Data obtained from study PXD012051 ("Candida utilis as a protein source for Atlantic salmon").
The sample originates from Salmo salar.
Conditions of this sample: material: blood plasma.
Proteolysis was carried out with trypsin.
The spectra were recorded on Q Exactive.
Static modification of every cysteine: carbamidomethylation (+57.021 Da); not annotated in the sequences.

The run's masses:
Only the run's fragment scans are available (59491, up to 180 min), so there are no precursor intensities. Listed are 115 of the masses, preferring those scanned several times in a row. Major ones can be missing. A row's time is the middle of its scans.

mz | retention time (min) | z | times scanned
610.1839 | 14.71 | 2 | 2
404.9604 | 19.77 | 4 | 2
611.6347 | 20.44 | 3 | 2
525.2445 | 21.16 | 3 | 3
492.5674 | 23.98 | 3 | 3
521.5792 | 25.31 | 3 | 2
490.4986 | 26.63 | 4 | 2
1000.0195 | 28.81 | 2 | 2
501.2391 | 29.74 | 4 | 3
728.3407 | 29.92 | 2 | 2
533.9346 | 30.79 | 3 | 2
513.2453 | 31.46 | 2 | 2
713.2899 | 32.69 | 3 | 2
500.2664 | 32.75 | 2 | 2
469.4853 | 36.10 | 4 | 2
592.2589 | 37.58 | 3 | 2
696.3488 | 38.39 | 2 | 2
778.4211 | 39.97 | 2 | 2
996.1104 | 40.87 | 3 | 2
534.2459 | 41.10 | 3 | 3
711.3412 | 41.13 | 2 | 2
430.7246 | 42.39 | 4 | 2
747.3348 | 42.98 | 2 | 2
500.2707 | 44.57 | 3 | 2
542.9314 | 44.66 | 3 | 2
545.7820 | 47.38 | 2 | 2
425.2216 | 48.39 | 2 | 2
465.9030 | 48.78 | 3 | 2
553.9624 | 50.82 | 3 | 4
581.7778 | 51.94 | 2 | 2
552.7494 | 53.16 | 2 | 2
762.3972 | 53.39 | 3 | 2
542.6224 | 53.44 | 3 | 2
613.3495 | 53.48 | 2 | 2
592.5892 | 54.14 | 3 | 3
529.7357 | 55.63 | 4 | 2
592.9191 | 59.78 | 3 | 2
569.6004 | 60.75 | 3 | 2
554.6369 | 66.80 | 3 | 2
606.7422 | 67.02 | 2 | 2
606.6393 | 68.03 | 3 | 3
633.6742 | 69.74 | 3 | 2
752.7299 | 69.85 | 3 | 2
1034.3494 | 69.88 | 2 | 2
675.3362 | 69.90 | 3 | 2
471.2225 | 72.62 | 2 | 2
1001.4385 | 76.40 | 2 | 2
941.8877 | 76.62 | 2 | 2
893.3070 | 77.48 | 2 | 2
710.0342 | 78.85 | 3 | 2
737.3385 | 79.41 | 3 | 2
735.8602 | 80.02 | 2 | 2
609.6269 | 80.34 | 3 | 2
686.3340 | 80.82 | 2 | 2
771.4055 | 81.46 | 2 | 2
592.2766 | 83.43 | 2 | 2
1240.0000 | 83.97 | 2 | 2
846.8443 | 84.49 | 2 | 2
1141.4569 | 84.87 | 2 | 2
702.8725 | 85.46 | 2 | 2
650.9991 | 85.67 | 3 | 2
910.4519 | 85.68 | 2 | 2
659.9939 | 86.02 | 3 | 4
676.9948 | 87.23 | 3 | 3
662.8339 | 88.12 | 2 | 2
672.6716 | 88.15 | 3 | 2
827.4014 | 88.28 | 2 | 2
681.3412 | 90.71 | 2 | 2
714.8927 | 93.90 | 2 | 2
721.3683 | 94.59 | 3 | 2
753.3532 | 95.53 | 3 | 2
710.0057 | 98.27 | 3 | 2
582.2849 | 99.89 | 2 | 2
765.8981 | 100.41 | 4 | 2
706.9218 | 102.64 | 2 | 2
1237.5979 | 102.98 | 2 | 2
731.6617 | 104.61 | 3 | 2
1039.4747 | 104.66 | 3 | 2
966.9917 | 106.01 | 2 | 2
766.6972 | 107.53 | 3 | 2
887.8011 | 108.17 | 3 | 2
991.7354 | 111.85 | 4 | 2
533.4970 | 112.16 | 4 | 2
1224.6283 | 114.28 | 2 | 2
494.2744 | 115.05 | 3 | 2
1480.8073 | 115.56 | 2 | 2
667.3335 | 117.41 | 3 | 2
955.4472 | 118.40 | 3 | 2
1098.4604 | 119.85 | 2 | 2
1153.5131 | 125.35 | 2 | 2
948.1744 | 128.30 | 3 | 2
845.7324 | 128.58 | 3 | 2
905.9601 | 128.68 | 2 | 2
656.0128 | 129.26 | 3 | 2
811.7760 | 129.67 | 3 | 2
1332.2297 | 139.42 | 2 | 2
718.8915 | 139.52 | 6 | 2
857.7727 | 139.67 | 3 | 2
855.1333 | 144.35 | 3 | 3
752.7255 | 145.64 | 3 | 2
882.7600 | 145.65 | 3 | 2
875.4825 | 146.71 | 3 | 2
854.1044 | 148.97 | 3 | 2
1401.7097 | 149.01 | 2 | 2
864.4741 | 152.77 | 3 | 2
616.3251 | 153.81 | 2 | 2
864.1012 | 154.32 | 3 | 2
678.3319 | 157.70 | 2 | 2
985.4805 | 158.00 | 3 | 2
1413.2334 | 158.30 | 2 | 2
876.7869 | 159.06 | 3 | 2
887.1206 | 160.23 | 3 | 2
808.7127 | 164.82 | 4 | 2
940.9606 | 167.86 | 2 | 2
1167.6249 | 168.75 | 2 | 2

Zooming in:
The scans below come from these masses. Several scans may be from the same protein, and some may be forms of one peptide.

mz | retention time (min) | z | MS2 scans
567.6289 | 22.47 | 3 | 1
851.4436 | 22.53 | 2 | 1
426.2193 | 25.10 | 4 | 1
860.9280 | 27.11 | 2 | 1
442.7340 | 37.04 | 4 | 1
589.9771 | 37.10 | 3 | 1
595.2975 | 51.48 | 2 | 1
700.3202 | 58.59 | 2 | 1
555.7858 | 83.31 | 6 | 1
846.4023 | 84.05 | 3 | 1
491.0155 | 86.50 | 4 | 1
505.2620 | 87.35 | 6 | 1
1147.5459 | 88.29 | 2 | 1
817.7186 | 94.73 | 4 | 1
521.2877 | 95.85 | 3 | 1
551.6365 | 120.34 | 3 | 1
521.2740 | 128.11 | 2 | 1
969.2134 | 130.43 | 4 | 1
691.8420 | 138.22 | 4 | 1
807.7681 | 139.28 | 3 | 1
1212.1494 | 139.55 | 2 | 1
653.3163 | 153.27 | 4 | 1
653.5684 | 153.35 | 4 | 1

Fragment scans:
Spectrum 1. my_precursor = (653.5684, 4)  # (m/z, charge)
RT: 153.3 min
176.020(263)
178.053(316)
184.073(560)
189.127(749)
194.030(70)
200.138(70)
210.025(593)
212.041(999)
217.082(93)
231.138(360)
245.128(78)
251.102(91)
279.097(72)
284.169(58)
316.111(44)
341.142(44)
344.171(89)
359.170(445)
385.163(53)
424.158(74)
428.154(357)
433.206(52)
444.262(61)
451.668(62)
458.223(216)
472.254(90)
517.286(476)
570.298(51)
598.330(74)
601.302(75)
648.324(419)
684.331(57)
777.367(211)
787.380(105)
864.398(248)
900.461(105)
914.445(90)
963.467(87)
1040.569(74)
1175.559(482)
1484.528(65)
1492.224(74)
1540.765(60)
Plausible peptides: {"AEDGIFTDIPFNIPDVSEMGVWR picked at isotope +3": "high, 90%"}
Source protein: Complement C4 (LOC106573398, A0ABM3EVL7)
Fragment ions: {"316.111": "b(3)", "344.171": "y(2)-NH3", "359.170": "internal PFN", "433.206": "internal DGIF", "472.254": "internal IPFN", "517.286": "y(4)", "648.324": "y(5)", "684.331": "internal PFNIPD", "777.367": "y(6)", "864.398": "y(7)", "963.467": "y(8)"}

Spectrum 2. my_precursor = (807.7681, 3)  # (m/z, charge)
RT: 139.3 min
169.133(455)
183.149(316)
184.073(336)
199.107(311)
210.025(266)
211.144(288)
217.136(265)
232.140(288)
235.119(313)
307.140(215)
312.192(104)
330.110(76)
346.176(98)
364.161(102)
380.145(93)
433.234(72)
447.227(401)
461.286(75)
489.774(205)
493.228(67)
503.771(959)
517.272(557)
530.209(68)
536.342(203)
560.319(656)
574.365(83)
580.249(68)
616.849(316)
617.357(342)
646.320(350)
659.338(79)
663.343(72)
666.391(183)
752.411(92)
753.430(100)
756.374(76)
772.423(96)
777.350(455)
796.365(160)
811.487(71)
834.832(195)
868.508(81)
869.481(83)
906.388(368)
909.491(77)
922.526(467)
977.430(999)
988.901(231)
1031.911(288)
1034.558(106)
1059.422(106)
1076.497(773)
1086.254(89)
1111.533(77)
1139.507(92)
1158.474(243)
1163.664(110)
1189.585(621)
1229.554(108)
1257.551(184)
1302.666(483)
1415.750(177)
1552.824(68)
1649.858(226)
Plausible peptides: {"LPTFVDVPHLLLVAEMEGVEGR": "very high, 99%"}
Source protein: Complement C4 (LOC106573398, A0ABM3EVL7)
Fragment ions: {"183.149": "a(2)", "199.107": "internal PT", "211.144": "b(2)", "232.140": "y(2)", "235.119": "internal PH", "312.192": "b(3)", "346.176": "internal PTF", "461.286": "internal PHLL", "503.771": "b(9)^2", "517.272": "y(5)", "560.319": "b(10)^2", "616.849": "b(11)^2", "646.320": "y(6)", "659.338": "internal PTFVDV", "772.423": "b(7)", "777.350": "y(7)", "869.481": "b(8)", "906.388": "y(8)", "977.430": "y(9)", "1076.497": "y(10)", "1189.585": "y(11)", "1302.666": "y(12)", "1415.750": "y(13)", "1552.824": "y(14)", "1649.858": "y(15)"}

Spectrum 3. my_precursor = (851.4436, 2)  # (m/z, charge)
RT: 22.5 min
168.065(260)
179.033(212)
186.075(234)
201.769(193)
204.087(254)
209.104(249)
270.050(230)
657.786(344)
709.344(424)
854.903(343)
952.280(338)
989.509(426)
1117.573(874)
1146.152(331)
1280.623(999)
Plausible peptides: {"IVAHYQGDEKNAVTR picked at isotope +1": "high, 90%"}
Source protein: Complement C4 (LOC106573398, A0ABM3EVL7)
Fragment ions: {"209.104": "internal AH", "709.344": "y(12)^2", "989.509": "y(9)", "1117.573": "y(10)", "1280.623": "y(11)"}

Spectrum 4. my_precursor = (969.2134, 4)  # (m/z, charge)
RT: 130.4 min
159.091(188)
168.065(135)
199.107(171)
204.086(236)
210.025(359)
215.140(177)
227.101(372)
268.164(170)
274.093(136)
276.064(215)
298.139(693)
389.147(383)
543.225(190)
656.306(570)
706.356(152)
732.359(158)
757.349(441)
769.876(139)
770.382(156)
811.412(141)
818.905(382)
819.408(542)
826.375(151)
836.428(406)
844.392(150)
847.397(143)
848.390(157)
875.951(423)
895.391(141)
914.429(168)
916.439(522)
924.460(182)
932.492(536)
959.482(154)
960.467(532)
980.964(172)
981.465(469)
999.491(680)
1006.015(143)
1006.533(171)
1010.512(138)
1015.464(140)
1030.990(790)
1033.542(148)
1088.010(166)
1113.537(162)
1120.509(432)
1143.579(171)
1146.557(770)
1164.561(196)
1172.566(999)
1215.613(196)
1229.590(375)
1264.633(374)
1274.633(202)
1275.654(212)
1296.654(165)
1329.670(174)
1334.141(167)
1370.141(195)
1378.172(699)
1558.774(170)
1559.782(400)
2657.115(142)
Plausible peptides: {"ICDPGLTSFEPEALGNLVEGTDFHKFYFENALSR": "high, 90%"}
Source protein: calcium/calmodulin-dependent protein kinase (LOC100380644, A0ABM3F2G2)
Fragment ions: {"199.107": "internal EP-CO", "215.140": "internal LT", "227.101": "internal EP", "268.164": "internal PGL", "276.064": "internal CD", "298.139": "internal PEA", "389.147": "b(3)", "543.225": "b(5)", "656.306": "b(6)", "706.356": "y(11)^2", "757.349": "b(7)", "819.408": "y(7)-NH3", "826.375": "b(8)-H2O", "836.428": "y(7)", "844.392": "b(8)", "916.439": "y(15)^2", "980.964": "y(16)^2", "981.465": "y(8)-H2O", "999.491": "y(8)", "1120.509": "b(10)", "1146.557": "y(9)", "1172.566": "y(20)^2", "1264.633": "y(22)^2", "1274.633": "y(10)", "1558.774": "y(12)"}

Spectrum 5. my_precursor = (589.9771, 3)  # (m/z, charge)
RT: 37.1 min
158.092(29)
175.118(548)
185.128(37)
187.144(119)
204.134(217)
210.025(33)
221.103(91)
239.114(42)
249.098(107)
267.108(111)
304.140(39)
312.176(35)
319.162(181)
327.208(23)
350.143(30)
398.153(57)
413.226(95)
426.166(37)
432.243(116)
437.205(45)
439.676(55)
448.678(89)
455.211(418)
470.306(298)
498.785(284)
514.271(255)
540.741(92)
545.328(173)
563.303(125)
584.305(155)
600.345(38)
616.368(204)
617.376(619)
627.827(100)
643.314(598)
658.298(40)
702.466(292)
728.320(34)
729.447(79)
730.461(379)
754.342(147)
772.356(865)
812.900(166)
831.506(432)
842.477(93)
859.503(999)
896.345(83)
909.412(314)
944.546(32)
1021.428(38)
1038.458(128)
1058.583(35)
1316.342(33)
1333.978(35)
Plausible peptides: {"RVTLFLEHEETTHR": "very high, 99%"}
Source protein: Complement C4 (LOC106573398, A0ABM3EVL7)
Fragment ions: {"158.092": "y(1)-NH3", "175.118": "y(1)", "221.103": "internal TH-H2O", "239.114": "internal TH", "249.098": "internal EH-H2O", "267.108": "internal EH", "312.176": "y(2)", "413.226": "y(3)", "455.211": "y(7)^2", "470.306": "b(4)", "498.785": "b(8)^2", "514.271": "y(4)", "563.303": "b(9)^2", "584.305": "precursor-NH3^3", "600.345": "b(5)-NH3", "617.376": "b(5)", "627.827": "b(10)^2", "643.314": "y(5)", "702.466": "a(6)", "730.461": "b(6)", "754.342": "y(6)-H2O", "772.356": "y(6)", "831.506": "a(7)", "842.477": "b(7)-NH3", "859.503": "b(7)", "909.412": "y(7)", "1021.428": "y(8)-NH3", "1038.458": "y(8)"}

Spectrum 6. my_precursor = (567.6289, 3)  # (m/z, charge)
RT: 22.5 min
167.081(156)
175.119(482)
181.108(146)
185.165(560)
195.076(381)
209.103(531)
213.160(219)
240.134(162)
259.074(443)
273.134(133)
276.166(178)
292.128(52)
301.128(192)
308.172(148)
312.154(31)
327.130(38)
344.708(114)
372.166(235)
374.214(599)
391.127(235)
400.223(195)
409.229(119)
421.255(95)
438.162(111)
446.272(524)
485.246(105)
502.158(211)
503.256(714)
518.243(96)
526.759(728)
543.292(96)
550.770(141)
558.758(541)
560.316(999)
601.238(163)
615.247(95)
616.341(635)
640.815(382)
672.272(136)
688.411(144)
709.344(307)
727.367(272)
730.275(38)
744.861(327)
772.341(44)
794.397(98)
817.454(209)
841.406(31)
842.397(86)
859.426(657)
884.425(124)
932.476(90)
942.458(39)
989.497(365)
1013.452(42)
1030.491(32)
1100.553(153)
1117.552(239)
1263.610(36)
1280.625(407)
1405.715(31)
Plausible peptides: {"IVAHYQGDEKNAVTR": "very high, 99%"}
Source protein: Complement C4 (LOC106573398, A0ABM3EVL7)
Fragment ions: {"175.119": "y(1)", "181.108": "internal AH-CO", "185.165": "a(2)", "209.103": "internal AH", "213.160": "b(2)", "273.134": "internal HY-CO", "276.166": "y(2)", "292.128": "internal YQ", "301.128": "internal HY", "308.172": "internal VAH", "344.708": "y(6)^2", "372.166": "internal AHY", "400.223": "y(7)-H2O^2", "409.229": "y(7)^2", "421.255": "b(4)", "446.272": "y(4)", "543.292": "y(5)-NH3", "550.770": "y(10)-NH3^2", "560.316": "y(5)", "640.815": "y(11)^2", "688.411": "y(6)", "709.344": "y(12)^2", "744.861": "y(13)^2", "794.397": "y(14)^2", "817.454": "y(7)", "884.425": "b(8)", "932.476": "y(8)", "989.497": "y(9)", "1117.552": "y(10)", "1280.625": "y(11)"}
Another precursor seems to contribute: QM[Oxidation]DQLEAQR/2 at m/z 567.76, with y(3) 374.214, b(3) 391.127, y(4) 503.256, y(5) 616.341, y(7) 859.426

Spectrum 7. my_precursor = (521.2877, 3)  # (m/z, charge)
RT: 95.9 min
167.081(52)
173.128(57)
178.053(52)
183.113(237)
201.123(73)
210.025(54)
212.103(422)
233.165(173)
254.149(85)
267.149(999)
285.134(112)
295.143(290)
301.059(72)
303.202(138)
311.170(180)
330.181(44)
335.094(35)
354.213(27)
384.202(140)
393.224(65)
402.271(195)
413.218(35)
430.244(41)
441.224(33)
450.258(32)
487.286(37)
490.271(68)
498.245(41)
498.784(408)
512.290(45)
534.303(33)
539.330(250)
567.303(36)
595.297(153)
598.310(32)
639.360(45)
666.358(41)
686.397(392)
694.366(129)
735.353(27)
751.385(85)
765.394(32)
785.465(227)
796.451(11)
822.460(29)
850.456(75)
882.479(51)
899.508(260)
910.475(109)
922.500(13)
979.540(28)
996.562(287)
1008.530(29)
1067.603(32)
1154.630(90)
Plausible peptides: {"FFISAPNVFHVGVK": "very high, 99%"}
Source protein: Complement C4 (LOC106573398, A0ABM3EVL7)
Fragment ions: {"173.128": "internal IS-CO", "183.113": "internal IS-H2O", "201.123": "internal IS", "212.103": "internal PN", "267.149": "a(2)", "285.134": "internal FH", "295.143": "b(2)", "303.202": "y(3)", "311.170": "internal PNV", "384.202": "internal VFH", "393.224": "internal HVGV", "402.271": "y(4)", "441.224": "internal FHVG", "450.258": "y(8)^2", "490.271": "y(9)-NH3^2", "498.245": "internal NVFH", "498.784": "y(9)^2", "534.303": "y(10)^2", "539.330": "y(5)", "595.297": "internal PNVFH", "686.397": "y(6)", "694.366": "internal PNVFHV", "785.465": "y(7)", "882.479": "y(8)-NH3", "899.508": "y(8)", "979.540": "y(9)-NH3", "996.562": "y(9)", "1067.603": "y(10)", "1154.630": "y(11)"}

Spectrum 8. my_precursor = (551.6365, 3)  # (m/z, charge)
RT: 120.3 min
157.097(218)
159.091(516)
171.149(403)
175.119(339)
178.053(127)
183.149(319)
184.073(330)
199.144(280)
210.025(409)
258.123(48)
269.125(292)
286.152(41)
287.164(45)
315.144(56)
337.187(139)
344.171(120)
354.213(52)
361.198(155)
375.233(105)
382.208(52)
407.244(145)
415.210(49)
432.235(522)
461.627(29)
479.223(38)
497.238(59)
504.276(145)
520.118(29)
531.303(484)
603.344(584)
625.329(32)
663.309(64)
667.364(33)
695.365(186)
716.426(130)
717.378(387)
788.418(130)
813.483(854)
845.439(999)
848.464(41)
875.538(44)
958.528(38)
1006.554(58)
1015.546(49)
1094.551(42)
Plausible peptides: {"VVLDPNGIGAWVAWR": "very high, 99%"}
Source protein: lysozyme (LYSC2, B5XA65)
Fragment ions: {"159.091": "W immonium", "171.149": "a(2)", "175.119": "y(1)", "199.144": "b(2)", "258.123": "internal AW", "269.125": "internal PNG", "315.144": "internal GAW", "344.171": "y(2)-NH3", "361.198": "y(2)", "382.208": "internal PNGI", "415.210": "y(3)-NH3", "432.235": "y(3)", "531.303": "y(4)", "695.365": "b(7)", "717.378": "y(5)", "788.418": "y(6)", "845.439": "y(7)", "958.528": "y(8)", "1015.546": "y(9)"}

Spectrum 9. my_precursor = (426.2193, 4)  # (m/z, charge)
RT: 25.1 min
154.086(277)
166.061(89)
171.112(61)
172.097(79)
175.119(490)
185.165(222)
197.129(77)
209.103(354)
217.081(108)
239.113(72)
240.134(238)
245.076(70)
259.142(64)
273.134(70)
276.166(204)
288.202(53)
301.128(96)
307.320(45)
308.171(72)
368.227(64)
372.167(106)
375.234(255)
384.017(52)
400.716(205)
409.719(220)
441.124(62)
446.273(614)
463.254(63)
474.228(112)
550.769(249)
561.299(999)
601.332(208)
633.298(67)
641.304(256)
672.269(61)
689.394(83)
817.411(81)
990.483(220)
Relative to scan 6, this peptide measures about 0.98 Da heavier. Recurring here: that scan's y(1), y(2) and y(4). Moved by the same mass, divided by the ion's charge: that scan's y(5) to 561.299, y(6) to 689.394, y(7)^2 to 409.719, y(9) to 990.483, y(11)^2 to 641.304.
Plausible peptides: {"IVAHYQGDEKN[Deamidated]AVTR": "very high, 99%"}
Source protein: Complement C4 (LOC106573398, A0ABM3EVL7)
Fragment ions: {"171.112": "internal VA", "175.119": "y(1)", "185.165": "a(2)", "209.103": "internal AH", "217.081": "internal DE-CO", "245.076": "internal DE", "259.142": "y(2)-NH3", "273.134": "internal HY-CO", "276.166": "y(2)", "301.128": "internal HY", "308.171": "internal VAH", "372.167": "internal AHY", "375.234": "y(3)", "400.716": "y(7)-H2O^2", "409.719": "y(7)^2", "446.273": "y(4)", "550.769": "y(10)-H2O^2", "561.299": "y(5)", "641.304": "y(11)^2", "689.394": "y(6)", "990.483": "y(9)"}

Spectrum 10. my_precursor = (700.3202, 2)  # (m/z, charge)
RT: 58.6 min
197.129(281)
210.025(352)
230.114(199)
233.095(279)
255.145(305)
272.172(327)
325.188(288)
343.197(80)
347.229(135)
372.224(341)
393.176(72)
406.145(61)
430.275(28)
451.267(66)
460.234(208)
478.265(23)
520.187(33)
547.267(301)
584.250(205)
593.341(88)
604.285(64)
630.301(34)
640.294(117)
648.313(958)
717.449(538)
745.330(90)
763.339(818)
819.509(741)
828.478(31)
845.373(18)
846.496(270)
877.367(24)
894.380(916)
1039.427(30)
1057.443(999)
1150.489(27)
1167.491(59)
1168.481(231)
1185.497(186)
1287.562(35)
Plausible peptides: {"LTQYMDTSGMPR": "very high, 99%"}
Source protein: calcium/calmodulin-dependent protein kinase (LOC100380644, A0ABM3F2G2)
Fragment ions: {"197.129": "b(2)-H2O", "230.114": "internal TQ", "255.145": "y(2)-NH3", "272.172": "y(2)", "325.188": "b(3)-H2O", "343.197": "b(3)", "393.176": "internal TQY", "460.234": "y(4)", "547.267": "y(5)", "584.250": "y(10)-H2O^2", "630.301": "y(6)-H2O", "648.313": "y(6)", "745.330": "y(7)-H2O", "763.339": "y(7)", "894.380": "y(8)", "1039.427": "y(9)-H2O", "1057.443": "y(9)", "1167.491": "y(10)-H2O", "1168.481": "y(10)-NH3", "1185.497": "y(10)"}

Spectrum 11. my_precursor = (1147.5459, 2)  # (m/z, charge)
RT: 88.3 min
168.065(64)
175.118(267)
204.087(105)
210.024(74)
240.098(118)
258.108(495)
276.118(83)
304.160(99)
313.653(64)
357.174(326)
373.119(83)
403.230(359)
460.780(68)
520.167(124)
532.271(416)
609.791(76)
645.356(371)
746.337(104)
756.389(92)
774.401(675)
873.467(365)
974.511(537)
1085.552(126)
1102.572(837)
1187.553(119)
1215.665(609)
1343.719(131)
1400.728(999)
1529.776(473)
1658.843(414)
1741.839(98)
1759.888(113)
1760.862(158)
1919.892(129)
Plausible peptides: {"SSTVCTEEGQIQTVELEVER": "very high, 99%"}
Source protein: Complement C4 (LOC106573398, A0ABM3EVL7)
Fragment ions: {"175.118": "y(1)", "258.108": "b(3)-H2O", "276.118": "b(3)", "304.160": "y(2)", "357.174": "b(4)-H2O", "403.230": "y(3)", "520.167": "internal CTEE", "532.271": "y(4)", "645.356": "y(5)", "756.389": "y(6)-H2O", "774.401": "y(6)", "873.467": "y(7)", "974.511": "y(8)", "1085.552": "y(9)-NH3", "1102.572": "y(9)", "1215.665": "y(10)", "1343.719": "y(11)", "1400.728": "y(12)", "1529.776": "y(13)", "1658.843": "y(14)", "1741.839": "y(15)-H2O", "1759.888": "y(15)", "1919.892": "y(16)"}

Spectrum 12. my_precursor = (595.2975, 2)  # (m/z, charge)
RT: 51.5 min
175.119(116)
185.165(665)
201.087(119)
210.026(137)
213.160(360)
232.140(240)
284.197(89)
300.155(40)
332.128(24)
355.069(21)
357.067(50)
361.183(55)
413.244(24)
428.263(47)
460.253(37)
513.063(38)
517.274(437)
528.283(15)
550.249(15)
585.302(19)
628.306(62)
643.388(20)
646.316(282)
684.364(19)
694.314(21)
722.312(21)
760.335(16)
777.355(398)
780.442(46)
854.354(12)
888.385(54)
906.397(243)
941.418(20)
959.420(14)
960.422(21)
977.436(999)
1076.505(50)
Against scan 2, the neutral mass is about 1231.70 Da lighter. Recurring here: scan 2's y(2), y(5), y(6), y(7), y(8), y(9) and y(10).
Plausible peptides: {"LVAEMEGVEGR": "very high, 99%"}
Source protein: Complement C4 (LOC106573398, A0ABM3EVL7)
Fragment ions: {"175.119": "y(1)", "185.165": "a(2)", "201.087": "internal AE", "213.160": "b(2)", "232.140": "y(2)", "284.197": "b(3)", "300.155": "internal VAE", "332.128": "internal AEM", "361.183": "y(3)", "413.244": "b(4)", "460.253": "y(4)", "517.274": "y(5)", "628.306": "y(6)-H2O", "646.316": "y(6)", "760.335": "y(7)-NH3", "777.355": "y(7)", "888.385": "y(8)-H2O", "906.397": "y(8)", "959.420": "y(9)-H2O", "977.436": "y(9)", "1076.505": "y(10)"}

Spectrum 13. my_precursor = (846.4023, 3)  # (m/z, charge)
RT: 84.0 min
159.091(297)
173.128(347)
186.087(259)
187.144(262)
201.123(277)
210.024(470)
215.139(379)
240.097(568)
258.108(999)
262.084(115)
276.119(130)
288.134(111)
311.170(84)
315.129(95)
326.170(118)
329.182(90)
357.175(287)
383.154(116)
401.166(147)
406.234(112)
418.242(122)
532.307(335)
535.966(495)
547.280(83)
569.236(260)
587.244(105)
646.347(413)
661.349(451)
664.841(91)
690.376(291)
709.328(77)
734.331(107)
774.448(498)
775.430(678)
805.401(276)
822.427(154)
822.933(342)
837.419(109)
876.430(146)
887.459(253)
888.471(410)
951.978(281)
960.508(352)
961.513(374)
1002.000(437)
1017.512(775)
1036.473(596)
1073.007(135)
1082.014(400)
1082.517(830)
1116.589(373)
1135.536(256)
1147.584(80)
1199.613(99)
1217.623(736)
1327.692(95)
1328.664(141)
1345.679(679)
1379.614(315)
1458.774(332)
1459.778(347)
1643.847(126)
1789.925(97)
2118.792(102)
Compared with scan 11, the neutral mass is about 243.11 Da heavier. Recurring here: that scan's b(3). Shifted by that mass: scan 11's y(2) to 547.280 (y(4) here), y(3) to 646.347 (y(5) here), y(5) to 888.471 (y(7) here), y(6) to 1017.512 (y(8) here), y(7) to 1116.589 (y(9) here).
Plausible peptides: {"SSTVCTEEGQIQTVELEVERDK": "very high, 99%"}
Source protein: Complement C4 (LOC106573398, A0ABM3EVL7)
Fragment ions: {"258.108": "b(3)-H2O", "276.119": "b(3)", "311.170": "internal QTV-H2O", "315.129": "internal EGQ", "329.182": "internal QTV", "357.175": "b(4)-H2O", "418.242": "y(3)", "547.280": "y(4)", "646.347": "y(5)", "664.841": "y(11)-NH3^2", "822.427": "y(14)^2", "888.471": "y(7)", "1002.000": "y(17)^2", "1017.512": "y(8)", "1073.007": "y(18)-H2O^2", "1082.014": "y(18)^2", "1082.517": "y(18)^2 isotope", "1116.589": "y(9)", "1199.613": "y(10)-H2O", "1217.623": "y(10)", "1327.692": "y(11)-H2O", "1328.664": "y(11)-NH3", "1345.679": "y(11)", "1458.774": "y(12)", "1459.778": "y(12) isotope", "1643.847": "y(14)"}
Another precursor seems to contribute: TLVDEVCADESVLSR/2 at m/z 846.91, with b(2) 215.139, y(6) 690.376, y(7) 805.401, y(8) 876.430, y(9) 1036.473, y(10) 1135.536

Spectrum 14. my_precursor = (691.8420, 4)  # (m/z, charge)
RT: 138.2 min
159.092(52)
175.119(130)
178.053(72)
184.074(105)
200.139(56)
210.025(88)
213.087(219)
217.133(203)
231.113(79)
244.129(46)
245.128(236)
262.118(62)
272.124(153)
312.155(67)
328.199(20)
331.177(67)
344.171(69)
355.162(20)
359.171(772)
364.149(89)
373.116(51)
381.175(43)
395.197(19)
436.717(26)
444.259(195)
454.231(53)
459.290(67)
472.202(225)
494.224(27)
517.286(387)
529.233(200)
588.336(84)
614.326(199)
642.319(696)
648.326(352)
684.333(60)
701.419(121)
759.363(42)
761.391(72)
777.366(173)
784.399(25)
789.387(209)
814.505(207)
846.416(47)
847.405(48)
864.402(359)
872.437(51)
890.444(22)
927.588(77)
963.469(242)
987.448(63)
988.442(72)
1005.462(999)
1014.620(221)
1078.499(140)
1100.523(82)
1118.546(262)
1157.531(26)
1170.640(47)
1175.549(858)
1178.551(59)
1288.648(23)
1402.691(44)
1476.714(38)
Plausible peptides: {"RAEDGIFTDIPFNIPDVSEMGVWR": "very high, 99%"}
Source protein: Complement C4 (LOC106573398, A0ABM3EVL7)
Fragment ions: {"159.092": "W immonium", "175.119": "y(1)", "213.087": "internal PD", "217.133": "internal PF-CO", "245.128": "internal PF", "262.118": "internal FN", "312.155": "internal PDV", "344.171": "y(2)-NH3", "359.171": "internal PFN", "364.149": "internal FTD", "395.197": "b(7)^2", "436.717": "b(8)-H2O^2", "494.224": "b(9)-H2O^2", "517.286": "y(4)", "529.233": "b(5)", "614.326": "a(6)", "642.319": "b(6)", "648.326": "y(5)", "684.333": "internal PFNIPD", "759.363": "y(6)-H2O", "761.391": "a(7)", "777.366": "y(6)", "789.387": "b(7)", "864.402": "y(7)", "890.444": "b(8)", "963.469": "y(8)", "987.448": "b(9)-H2O", "988.442": "b(9)-NH3", "1005.462": "b(9)", "1078.499": "y(9)", "1100.523": "b(10)-H2O", "1118.546": "b(10)", "1157.531": "y(10)-H2O", "1175.549": "y(10)", "1476.714": "b(13)"}

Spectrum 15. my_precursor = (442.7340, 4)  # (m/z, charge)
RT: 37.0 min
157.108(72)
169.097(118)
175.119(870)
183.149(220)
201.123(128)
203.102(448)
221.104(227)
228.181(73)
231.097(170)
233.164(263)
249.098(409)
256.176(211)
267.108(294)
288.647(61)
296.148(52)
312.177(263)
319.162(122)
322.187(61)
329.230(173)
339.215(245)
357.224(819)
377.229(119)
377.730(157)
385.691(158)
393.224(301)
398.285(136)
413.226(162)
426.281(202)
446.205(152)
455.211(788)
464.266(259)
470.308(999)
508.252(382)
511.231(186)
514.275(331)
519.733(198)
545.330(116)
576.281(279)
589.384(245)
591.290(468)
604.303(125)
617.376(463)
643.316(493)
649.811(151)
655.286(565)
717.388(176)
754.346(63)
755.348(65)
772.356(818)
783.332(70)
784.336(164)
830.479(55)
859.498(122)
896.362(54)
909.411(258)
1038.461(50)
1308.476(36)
Same neutral mass as scan 5, at another charge and at about the same time. The peaks in common include scan 5's y(2), y(3), y(4), y(5), y(6), y(7), y(7)^2 and y(8).
Plausible peptides: {"RVTLFLEHEETTHR": "very high, 99%"}
Source protein: Complement C4 (LOC106573398, A0ABM3EVL7)
Fragment ions: {"157.108": "y(1)-H2O", "175.119": "y(1)", "201.123": "internal VT", "203.102": "internal TT", "228.181": "a(2)", "231.097": "internal ET", "249.098": "internal EH-H2O", "256.176": "b(2)", "267.108": "internal EH", "312.177": "y(2)", "329.230": "a(3)", "339.215": "b(3)-H2O", "357.224": "b(3)", "413.226": "y(3)", "446.205": "y(7)-H2O^2", "455.211": "y(7)^2", "470.308": "b(4)", "514.275": "y(4)", "519.733": "y(8)^2", "576.281": "y(9)^2", "589.384": "a(5)", "617.376": "b(5)", "643.316": "y(5)", "649.811": "y(10)^2", "754.346": "y(6)-H2O", "772.356": "y(6)", "859.498": "b(7)", "909.411": "y(7)", "1038.461": "y(8)"}

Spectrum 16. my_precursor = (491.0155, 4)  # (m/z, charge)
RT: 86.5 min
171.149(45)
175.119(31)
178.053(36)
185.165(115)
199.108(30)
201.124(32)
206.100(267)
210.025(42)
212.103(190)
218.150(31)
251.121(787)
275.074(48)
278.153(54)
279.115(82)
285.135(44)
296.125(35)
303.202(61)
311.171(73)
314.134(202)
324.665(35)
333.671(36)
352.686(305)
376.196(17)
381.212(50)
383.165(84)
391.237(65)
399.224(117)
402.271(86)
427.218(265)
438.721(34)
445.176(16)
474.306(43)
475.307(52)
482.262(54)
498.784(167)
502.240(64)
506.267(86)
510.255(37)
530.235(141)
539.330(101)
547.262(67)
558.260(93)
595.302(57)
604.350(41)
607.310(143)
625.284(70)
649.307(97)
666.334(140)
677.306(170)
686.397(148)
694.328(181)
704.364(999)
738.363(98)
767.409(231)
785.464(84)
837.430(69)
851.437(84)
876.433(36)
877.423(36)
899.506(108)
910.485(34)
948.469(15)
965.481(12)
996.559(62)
Relative to scan 7, the neutral mass is about 399.19 Da heavier. Shared peaks include that scan's y(3), y(4), y(5), y(6), y(7), y(8), y(9) and y(9)^2. Shifted by that mass: scan 7's b(2) to 694.328 (b(5) here).
Plausible peptides: {"QDRFFISAPNVFHVGVK": "very high, 99%"}
Source protein: Complement C4 (LOC106573398, A0ABM3EVL7)
Fragment ions: {"303.202": "y(3)", "311.171": "internal PNV", "383.165": "b(3)-NH3", "402.271": "y(4)", "438.721": "b(7)-H2O^2", "498.784": "y(9)^2", "530.235": "b(4)-NH3", "539.330": "y(5)", "547.262": "b(4)", "666.334": "a(5)", "677.306": "b(5)-NH3", "686.397": "y(6)", "694.328": "b(5)", "785.464": "y(7)", "876.433": "b(7)-H2O", "877.423": "b(7)-NH3", "899.506": "y(8)", "965.481": "b(8)", "996.559": "y(9)"}

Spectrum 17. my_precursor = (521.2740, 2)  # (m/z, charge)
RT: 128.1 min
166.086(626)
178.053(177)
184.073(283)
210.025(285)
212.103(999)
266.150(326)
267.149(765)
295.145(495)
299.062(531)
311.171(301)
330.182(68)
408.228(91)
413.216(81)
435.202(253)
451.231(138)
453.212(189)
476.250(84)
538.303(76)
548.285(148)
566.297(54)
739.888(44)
Compared with scan 7, the neutral mass is about 520.31 Da lighter. The peaks in common include scan 7's b(2). Shifted by that mass: that scan's y(6) to 166.086 (y(1) here), y(9) to 476.250 (y(4) here).
Plausible peptides: {"FFISAPNVF": "very high, 99%"}
Source protein: Complement C4 (LOC106573398, A0ABM3EVL7)
Fragment ions: {"166.086": "y(1)", "267.149": "a(2)", "295.145": "b(2)", "311.171": "internal PNV", "408.228": "b(3)", "476.250": "y(4)", "538.303": "a(5)", "548.285": "b(5)-H2O", "566.297": "b(5)"}

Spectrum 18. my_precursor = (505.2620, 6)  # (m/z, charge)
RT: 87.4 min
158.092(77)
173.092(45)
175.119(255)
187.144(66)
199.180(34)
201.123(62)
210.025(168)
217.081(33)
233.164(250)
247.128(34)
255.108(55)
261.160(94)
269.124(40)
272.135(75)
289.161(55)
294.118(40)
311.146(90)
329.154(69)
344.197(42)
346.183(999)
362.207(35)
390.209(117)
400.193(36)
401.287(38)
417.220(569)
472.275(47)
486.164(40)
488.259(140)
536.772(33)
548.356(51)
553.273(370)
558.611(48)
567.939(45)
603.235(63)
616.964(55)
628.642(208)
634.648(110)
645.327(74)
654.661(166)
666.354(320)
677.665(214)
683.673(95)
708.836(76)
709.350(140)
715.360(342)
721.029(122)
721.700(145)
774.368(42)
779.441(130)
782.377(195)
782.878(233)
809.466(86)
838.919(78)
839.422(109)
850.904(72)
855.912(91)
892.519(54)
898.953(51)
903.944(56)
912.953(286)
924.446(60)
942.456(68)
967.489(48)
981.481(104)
Plausible peptides: {"IFTLNHSMRPHNDVFH[Oxidation]ISIFNAAGNR picked at isotope +2": "low, 50%", "IFTLNHSM[Oxidation]RPHNDVFHISIFNAAGNR picked at isotope +2": "very low, 30%"}
Too few site-determining ions to place the modification firmly.
Source protein: Complement C4 (LOC106573398, A0ABM3EVL7), if the peptide is right
Fragment ions (best match): {"158.092": "y(1)-NH3", "175.119": "y(1)", "233.164": "a(2)", "261.160": "b(2)", "272.135": "y(2)-NH3", "289.161": "y(2)", "329.154": "y(3)-NH3", "344.197": "b(3)-H2O", "346.183": "y(3)", "362.207": "b(3)", "400.193": "y(4)-NH3", "417.220": "y(4)", "488.259": "y(5)", "782.377": "b(13)^2", "782.878": "b(13)^2 isotope"}

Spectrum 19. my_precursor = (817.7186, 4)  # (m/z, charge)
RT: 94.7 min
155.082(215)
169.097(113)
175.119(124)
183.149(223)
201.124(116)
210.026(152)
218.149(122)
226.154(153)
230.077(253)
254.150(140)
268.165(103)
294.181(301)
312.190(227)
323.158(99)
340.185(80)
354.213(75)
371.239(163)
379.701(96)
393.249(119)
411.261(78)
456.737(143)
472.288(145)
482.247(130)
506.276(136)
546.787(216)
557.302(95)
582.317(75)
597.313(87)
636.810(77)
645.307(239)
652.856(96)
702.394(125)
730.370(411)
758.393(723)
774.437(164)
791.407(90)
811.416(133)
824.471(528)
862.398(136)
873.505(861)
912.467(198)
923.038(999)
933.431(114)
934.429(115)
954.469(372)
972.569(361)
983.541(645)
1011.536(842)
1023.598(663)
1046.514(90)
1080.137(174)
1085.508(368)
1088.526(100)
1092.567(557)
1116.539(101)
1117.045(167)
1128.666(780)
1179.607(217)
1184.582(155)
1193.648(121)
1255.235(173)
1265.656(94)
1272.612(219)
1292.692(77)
Plausible peptides: {"TRSHYIPGVPLTVVVVVRLPNGSPAVGEPVR picked at isotope +2": "very high, 99%"}
Source protein: Complement C4 (LOC106573398, A0ABM3EVL7)
Fragment ions: {"155.082": "internal PG", "169.097": "internal PA", "175.119": "y(1)", "201.124": "internal TV", "254.150": "internal PGV", "268.165": "internal IPG", "294.181": "internal PLT-H2O", "312.190": "internal PLT", "323.158": "b(5)^2", "354.213": "y(3)-NH3", "371.239": "y(3)", "379.701": "b(6)^2", "411.261": "internal VPLT", "456.737": "b(8)^2", "482.247": "b(4)", "506.276": "b(9)^2", "557.302": "y(5)", "645.307": "b(5)", "652.856": "b(12)-H2O^2", "702.394": "b(13)-H2O^2", "758.393": "b(6)", "774.437": "y(15)^2", "824.471": "y(8)", "873.505": "y(17)^2", "912.467": "b(8)", "923.038": "y(18)^2", "972.569": "y(19)^2", "983.541": "a(9)", "1011.536": "b(9)", "1179.607": "y(12)", "1292.692": "y(13)"}

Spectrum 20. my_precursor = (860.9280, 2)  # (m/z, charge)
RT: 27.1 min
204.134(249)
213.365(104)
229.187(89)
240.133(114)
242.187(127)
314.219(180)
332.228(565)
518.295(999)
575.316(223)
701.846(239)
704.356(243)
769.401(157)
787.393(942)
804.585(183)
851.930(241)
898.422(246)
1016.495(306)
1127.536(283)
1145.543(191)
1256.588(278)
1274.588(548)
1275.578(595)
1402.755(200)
Plausible peptides: {"FGLKEETQGPDGEKGK picked at isotope +1": "very high, 99%"}
Source protein: Complement C4 (LOC106573398, A0ABM3EVL7)
Fragment ions: {"204.134": "y(2)", "242.187": "internal LK", "314.219": "y(3)-H2O", "332.228": "y(3)", "518.295": "y(5)", "575.316": "b(5)", "701.846": "y(13)^2", "704.356": "b(6)", "787.393": "y(8)", "851.930": "precursor-NH3^2", "898.422": "y(9)-NH3", "1016.495": "y(10)", "1127.536": "y(11)-H2O", "1145.543": "y(11)", "1256.588": "y(12)-H2O", "1274.588": "y(12)"}

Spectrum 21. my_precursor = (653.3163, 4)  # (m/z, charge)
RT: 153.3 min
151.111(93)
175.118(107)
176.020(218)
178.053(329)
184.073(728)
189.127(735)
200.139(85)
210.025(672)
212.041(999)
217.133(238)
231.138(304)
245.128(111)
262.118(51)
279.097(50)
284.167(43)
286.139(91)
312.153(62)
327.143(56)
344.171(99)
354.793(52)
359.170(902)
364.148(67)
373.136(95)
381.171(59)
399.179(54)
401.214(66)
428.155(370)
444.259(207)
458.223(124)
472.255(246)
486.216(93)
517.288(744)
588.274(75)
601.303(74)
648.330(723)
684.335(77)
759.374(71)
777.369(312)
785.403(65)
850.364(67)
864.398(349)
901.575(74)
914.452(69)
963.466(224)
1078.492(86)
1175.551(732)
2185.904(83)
Plausible peptides: {"AEDGIFTDIPFNIPDVSEMGVWR picked at isotope +2": "high, 85%"}
Source protein: Complement C4 (LOC106573398, A0ABM3EVL7)
Fragment ions: {"175.118": "y(1)", "286.139": "internal DGI", "312.153": "internal PDV", "344.171": "y(2)-NH3", "359.170": "internal PFN", "364.148": "internal FTD", "373.136": "b(4)", "458.223": "a(5)", "472.255": "internal IPFN", "486.216": "b(5)", "517.288": "y(4)", "588.274": "y(10)^2", "648.330": "y(5)", "684.335": "internal PFNIPD", "777.369": "y(6)", "864.398": "y(7)", "963.466": "y(8)", "1078.492": "y(9)", "1175.551": "y(10)"}

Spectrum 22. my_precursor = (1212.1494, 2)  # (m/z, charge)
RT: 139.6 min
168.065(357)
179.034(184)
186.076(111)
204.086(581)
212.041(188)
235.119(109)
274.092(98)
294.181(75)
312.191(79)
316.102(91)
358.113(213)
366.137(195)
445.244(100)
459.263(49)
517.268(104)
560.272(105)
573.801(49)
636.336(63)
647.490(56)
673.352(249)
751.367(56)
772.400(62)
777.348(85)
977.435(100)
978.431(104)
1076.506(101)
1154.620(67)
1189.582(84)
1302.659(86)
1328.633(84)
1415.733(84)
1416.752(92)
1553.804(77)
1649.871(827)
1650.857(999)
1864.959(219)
Plausible peptides: {"LPTFVDVPHLLLVAEMEGVEGR picked at isotope +2": "very high, 99%"}
Source protein: Complement C4 (LOC106573398, A0ABM3EVL7)
Fragment ions: {"294.181": "b(3)-H2O", "312.191": "b(3)", "445.244": "internal PTFV", "459.263": "b(4)", "517.268": "y(5)", "560.272": "internal PTFVD", "673.352": "b(6)", "777.348": "y(7)", "977.435": "y(9)", "978.431": "y(9) isotope", "1076.506": "y(10)", "1154.620": "y(21)^2", "1189.582": "y(11)", "1302.659": "y(12)", "1415.733": "y(13)", "1649.871": "y(15)"}

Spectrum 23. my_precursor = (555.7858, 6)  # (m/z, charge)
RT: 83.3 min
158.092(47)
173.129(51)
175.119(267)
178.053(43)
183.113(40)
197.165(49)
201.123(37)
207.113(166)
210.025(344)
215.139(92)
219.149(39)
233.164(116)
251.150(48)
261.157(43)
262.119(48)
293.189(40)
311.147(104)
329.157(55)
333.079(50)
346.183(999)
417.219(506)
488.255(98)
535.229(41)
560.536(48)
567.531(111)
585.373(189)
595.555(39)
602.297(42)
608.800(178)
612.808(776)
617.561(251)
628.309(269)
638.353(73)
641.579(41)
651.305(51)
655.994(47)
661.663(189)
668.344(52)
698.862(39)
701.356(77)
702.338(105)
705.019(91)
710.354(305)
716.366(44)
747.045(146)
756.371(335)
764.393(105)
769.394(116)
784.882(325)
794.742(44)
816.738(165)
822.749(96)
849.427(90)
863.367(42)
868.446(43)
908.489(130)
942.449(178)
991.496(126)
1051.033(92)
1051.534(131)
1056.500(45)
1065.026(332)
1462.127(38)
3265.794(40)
Plausible peptides: {"YRIFTLNHSMRPHNDVFHISIFNAAGNR picked at isotope +2": "high, 90%"}
Source protein: Complement C4 (LOC106573398, A0ABM3EVL7)
Fragment ions: {"158.092": "y(1)-NH3", "175.119": "y(1)", "329.157": "y(3)-NH3", "346.183": "y(3)", "417.219": "y(4)", "488.255": "y(5)", "602.297": "y(6)", "628.309": "b(15)^3", "701.356": "b(11)-H2O^2", "710.354": "b(17)^3", "822.749": "b(20)^3", "908.489": "b(7)", "991.496": "b(16)^2", "1056.500": "b(17)-NH3^2", "1065.026": "b(17)^2"}

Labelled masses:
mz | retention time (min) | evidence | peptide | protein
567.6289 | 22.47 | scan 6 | IVAHYQGDEKNAVTR | Complement C4 (A0ABM3EVL7)
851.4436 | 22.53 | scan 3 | IVAHYQGDEKNAVTR picked at isotope +1 | Complement C4 (A0ABM3EVL7)
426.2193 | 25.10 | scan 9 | IVAHYQGDEKN[Deamidated]AVTR | Complement C4 (A0ABM3EVL7)
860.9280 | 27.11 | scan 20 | FGLKEETQGPDGEKGK picked at isotope +1 | Complement C4 (A0ABM3EVL7)
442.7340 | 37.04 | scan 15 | RVTLFLEHEETTHR | Complement C4 (A0ABM3EVL7)
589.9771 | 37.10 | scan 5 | RVTLFLEHEETTHR | Complement C4 (A0ABM3EVL7)
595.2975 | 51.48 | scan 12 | LVAEMEGVEGR | Complement C4 (A0ABM3EVL7)
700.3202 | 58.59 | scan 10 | LTQYMDTSGMPR | calcium/calmodulin-dependent protein kinase (A0ABM3F2G2)
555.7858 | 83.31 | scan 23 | YRIFTLNHSMRPHNDVFHISIFNAAGNR picked at isotope +2 | Complement C4 (A0ABM3EVL7)
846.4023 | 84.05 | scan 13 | SSTVCTEEGQIQTVELEVERDK | Complement C4 (A0ABM3EVL7)
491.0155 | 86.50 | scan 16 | QDRFFISAPNVFHVGVK | Complement C4 (A0ABM3EVL7)
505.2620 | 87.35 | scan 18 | IFTLNHSMRPHNDVFH[Oxidation]ISIFNAAGNR picked at isotope +2 (only a guess) | Complement C4 (A0ABM3EVL7), if the peptide is right
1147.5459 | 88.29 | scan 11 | SSTVCTEEGQIQTVELEVER | Complement C4 (A0ABM3EVL7)
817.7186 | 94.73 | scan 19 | TRSHYIPGVPLTVVVVVRLPNGSPAVGEPVR picked at isotope +2 | Complement C4 (A0ABM3EVL7)
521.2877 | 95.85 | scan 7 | FFISAPNVFHVGVK | Complement C4 (A0ABM3EVL7)
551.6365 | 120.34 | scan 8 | VVLDPNGIGAWVAWR | LYSC2
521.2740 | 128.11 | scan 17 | FFISAPNVF | Complement C4 (A0ABM3EVL7)
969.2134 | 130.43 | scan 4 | ICDPGLTSFEPEALGNLVEGTDFHKFYFENALSR | calcium/calmodulin-dependent protein kinase (A0ABM3F2G2)
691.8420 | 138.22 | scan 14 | RAEDGIFTDIPFNIPDVSEMGVWR | Complement C4 (A0ABM3EVL7)
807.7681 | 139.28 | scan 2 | LPTFVDVPHLLLVAEMEGVEGR | Complement C4 (A0ABM3EVL7)
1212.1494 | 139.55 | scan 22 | LPTFVDVPHLLLVAEMEGVEGR picked at isotope +2 | Complement C4 (A0ABM3EVL7)
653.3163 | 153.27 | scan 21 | AEDGIFTDIPFNIPDVSEMGVWR picked at isotope +2 | Complement C4 (A0ABM3EVL7)
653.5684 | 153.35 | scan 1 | AEDGIFTDIPFNIPDVSEMGVWR picked at isotope +3 | Complement C4 (A0ABM3EVL7)

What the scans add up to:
- Scans 1, 2, 3, 5, 6, 7, 9, 11, 12, 13, 14, 15, 16, 17, 19, 20, 21, 22 and 23: 14 peptides of Complement C4 (LOC106573398, A0ABM3EVL7). These scans cover residues 21-37, 52-65, 70-113, 144-171, 178-216, 268-283 and 367-397 of its 1724 residues. Scan 18 may belong here too.
- Scans 4 and 10: 2 peptides of calcium/calmodulin-dependent protein kinase (LOC100380644, A0ABM3F2G2). These scans cover residues 404-437 and 467-478 of its 511 residues.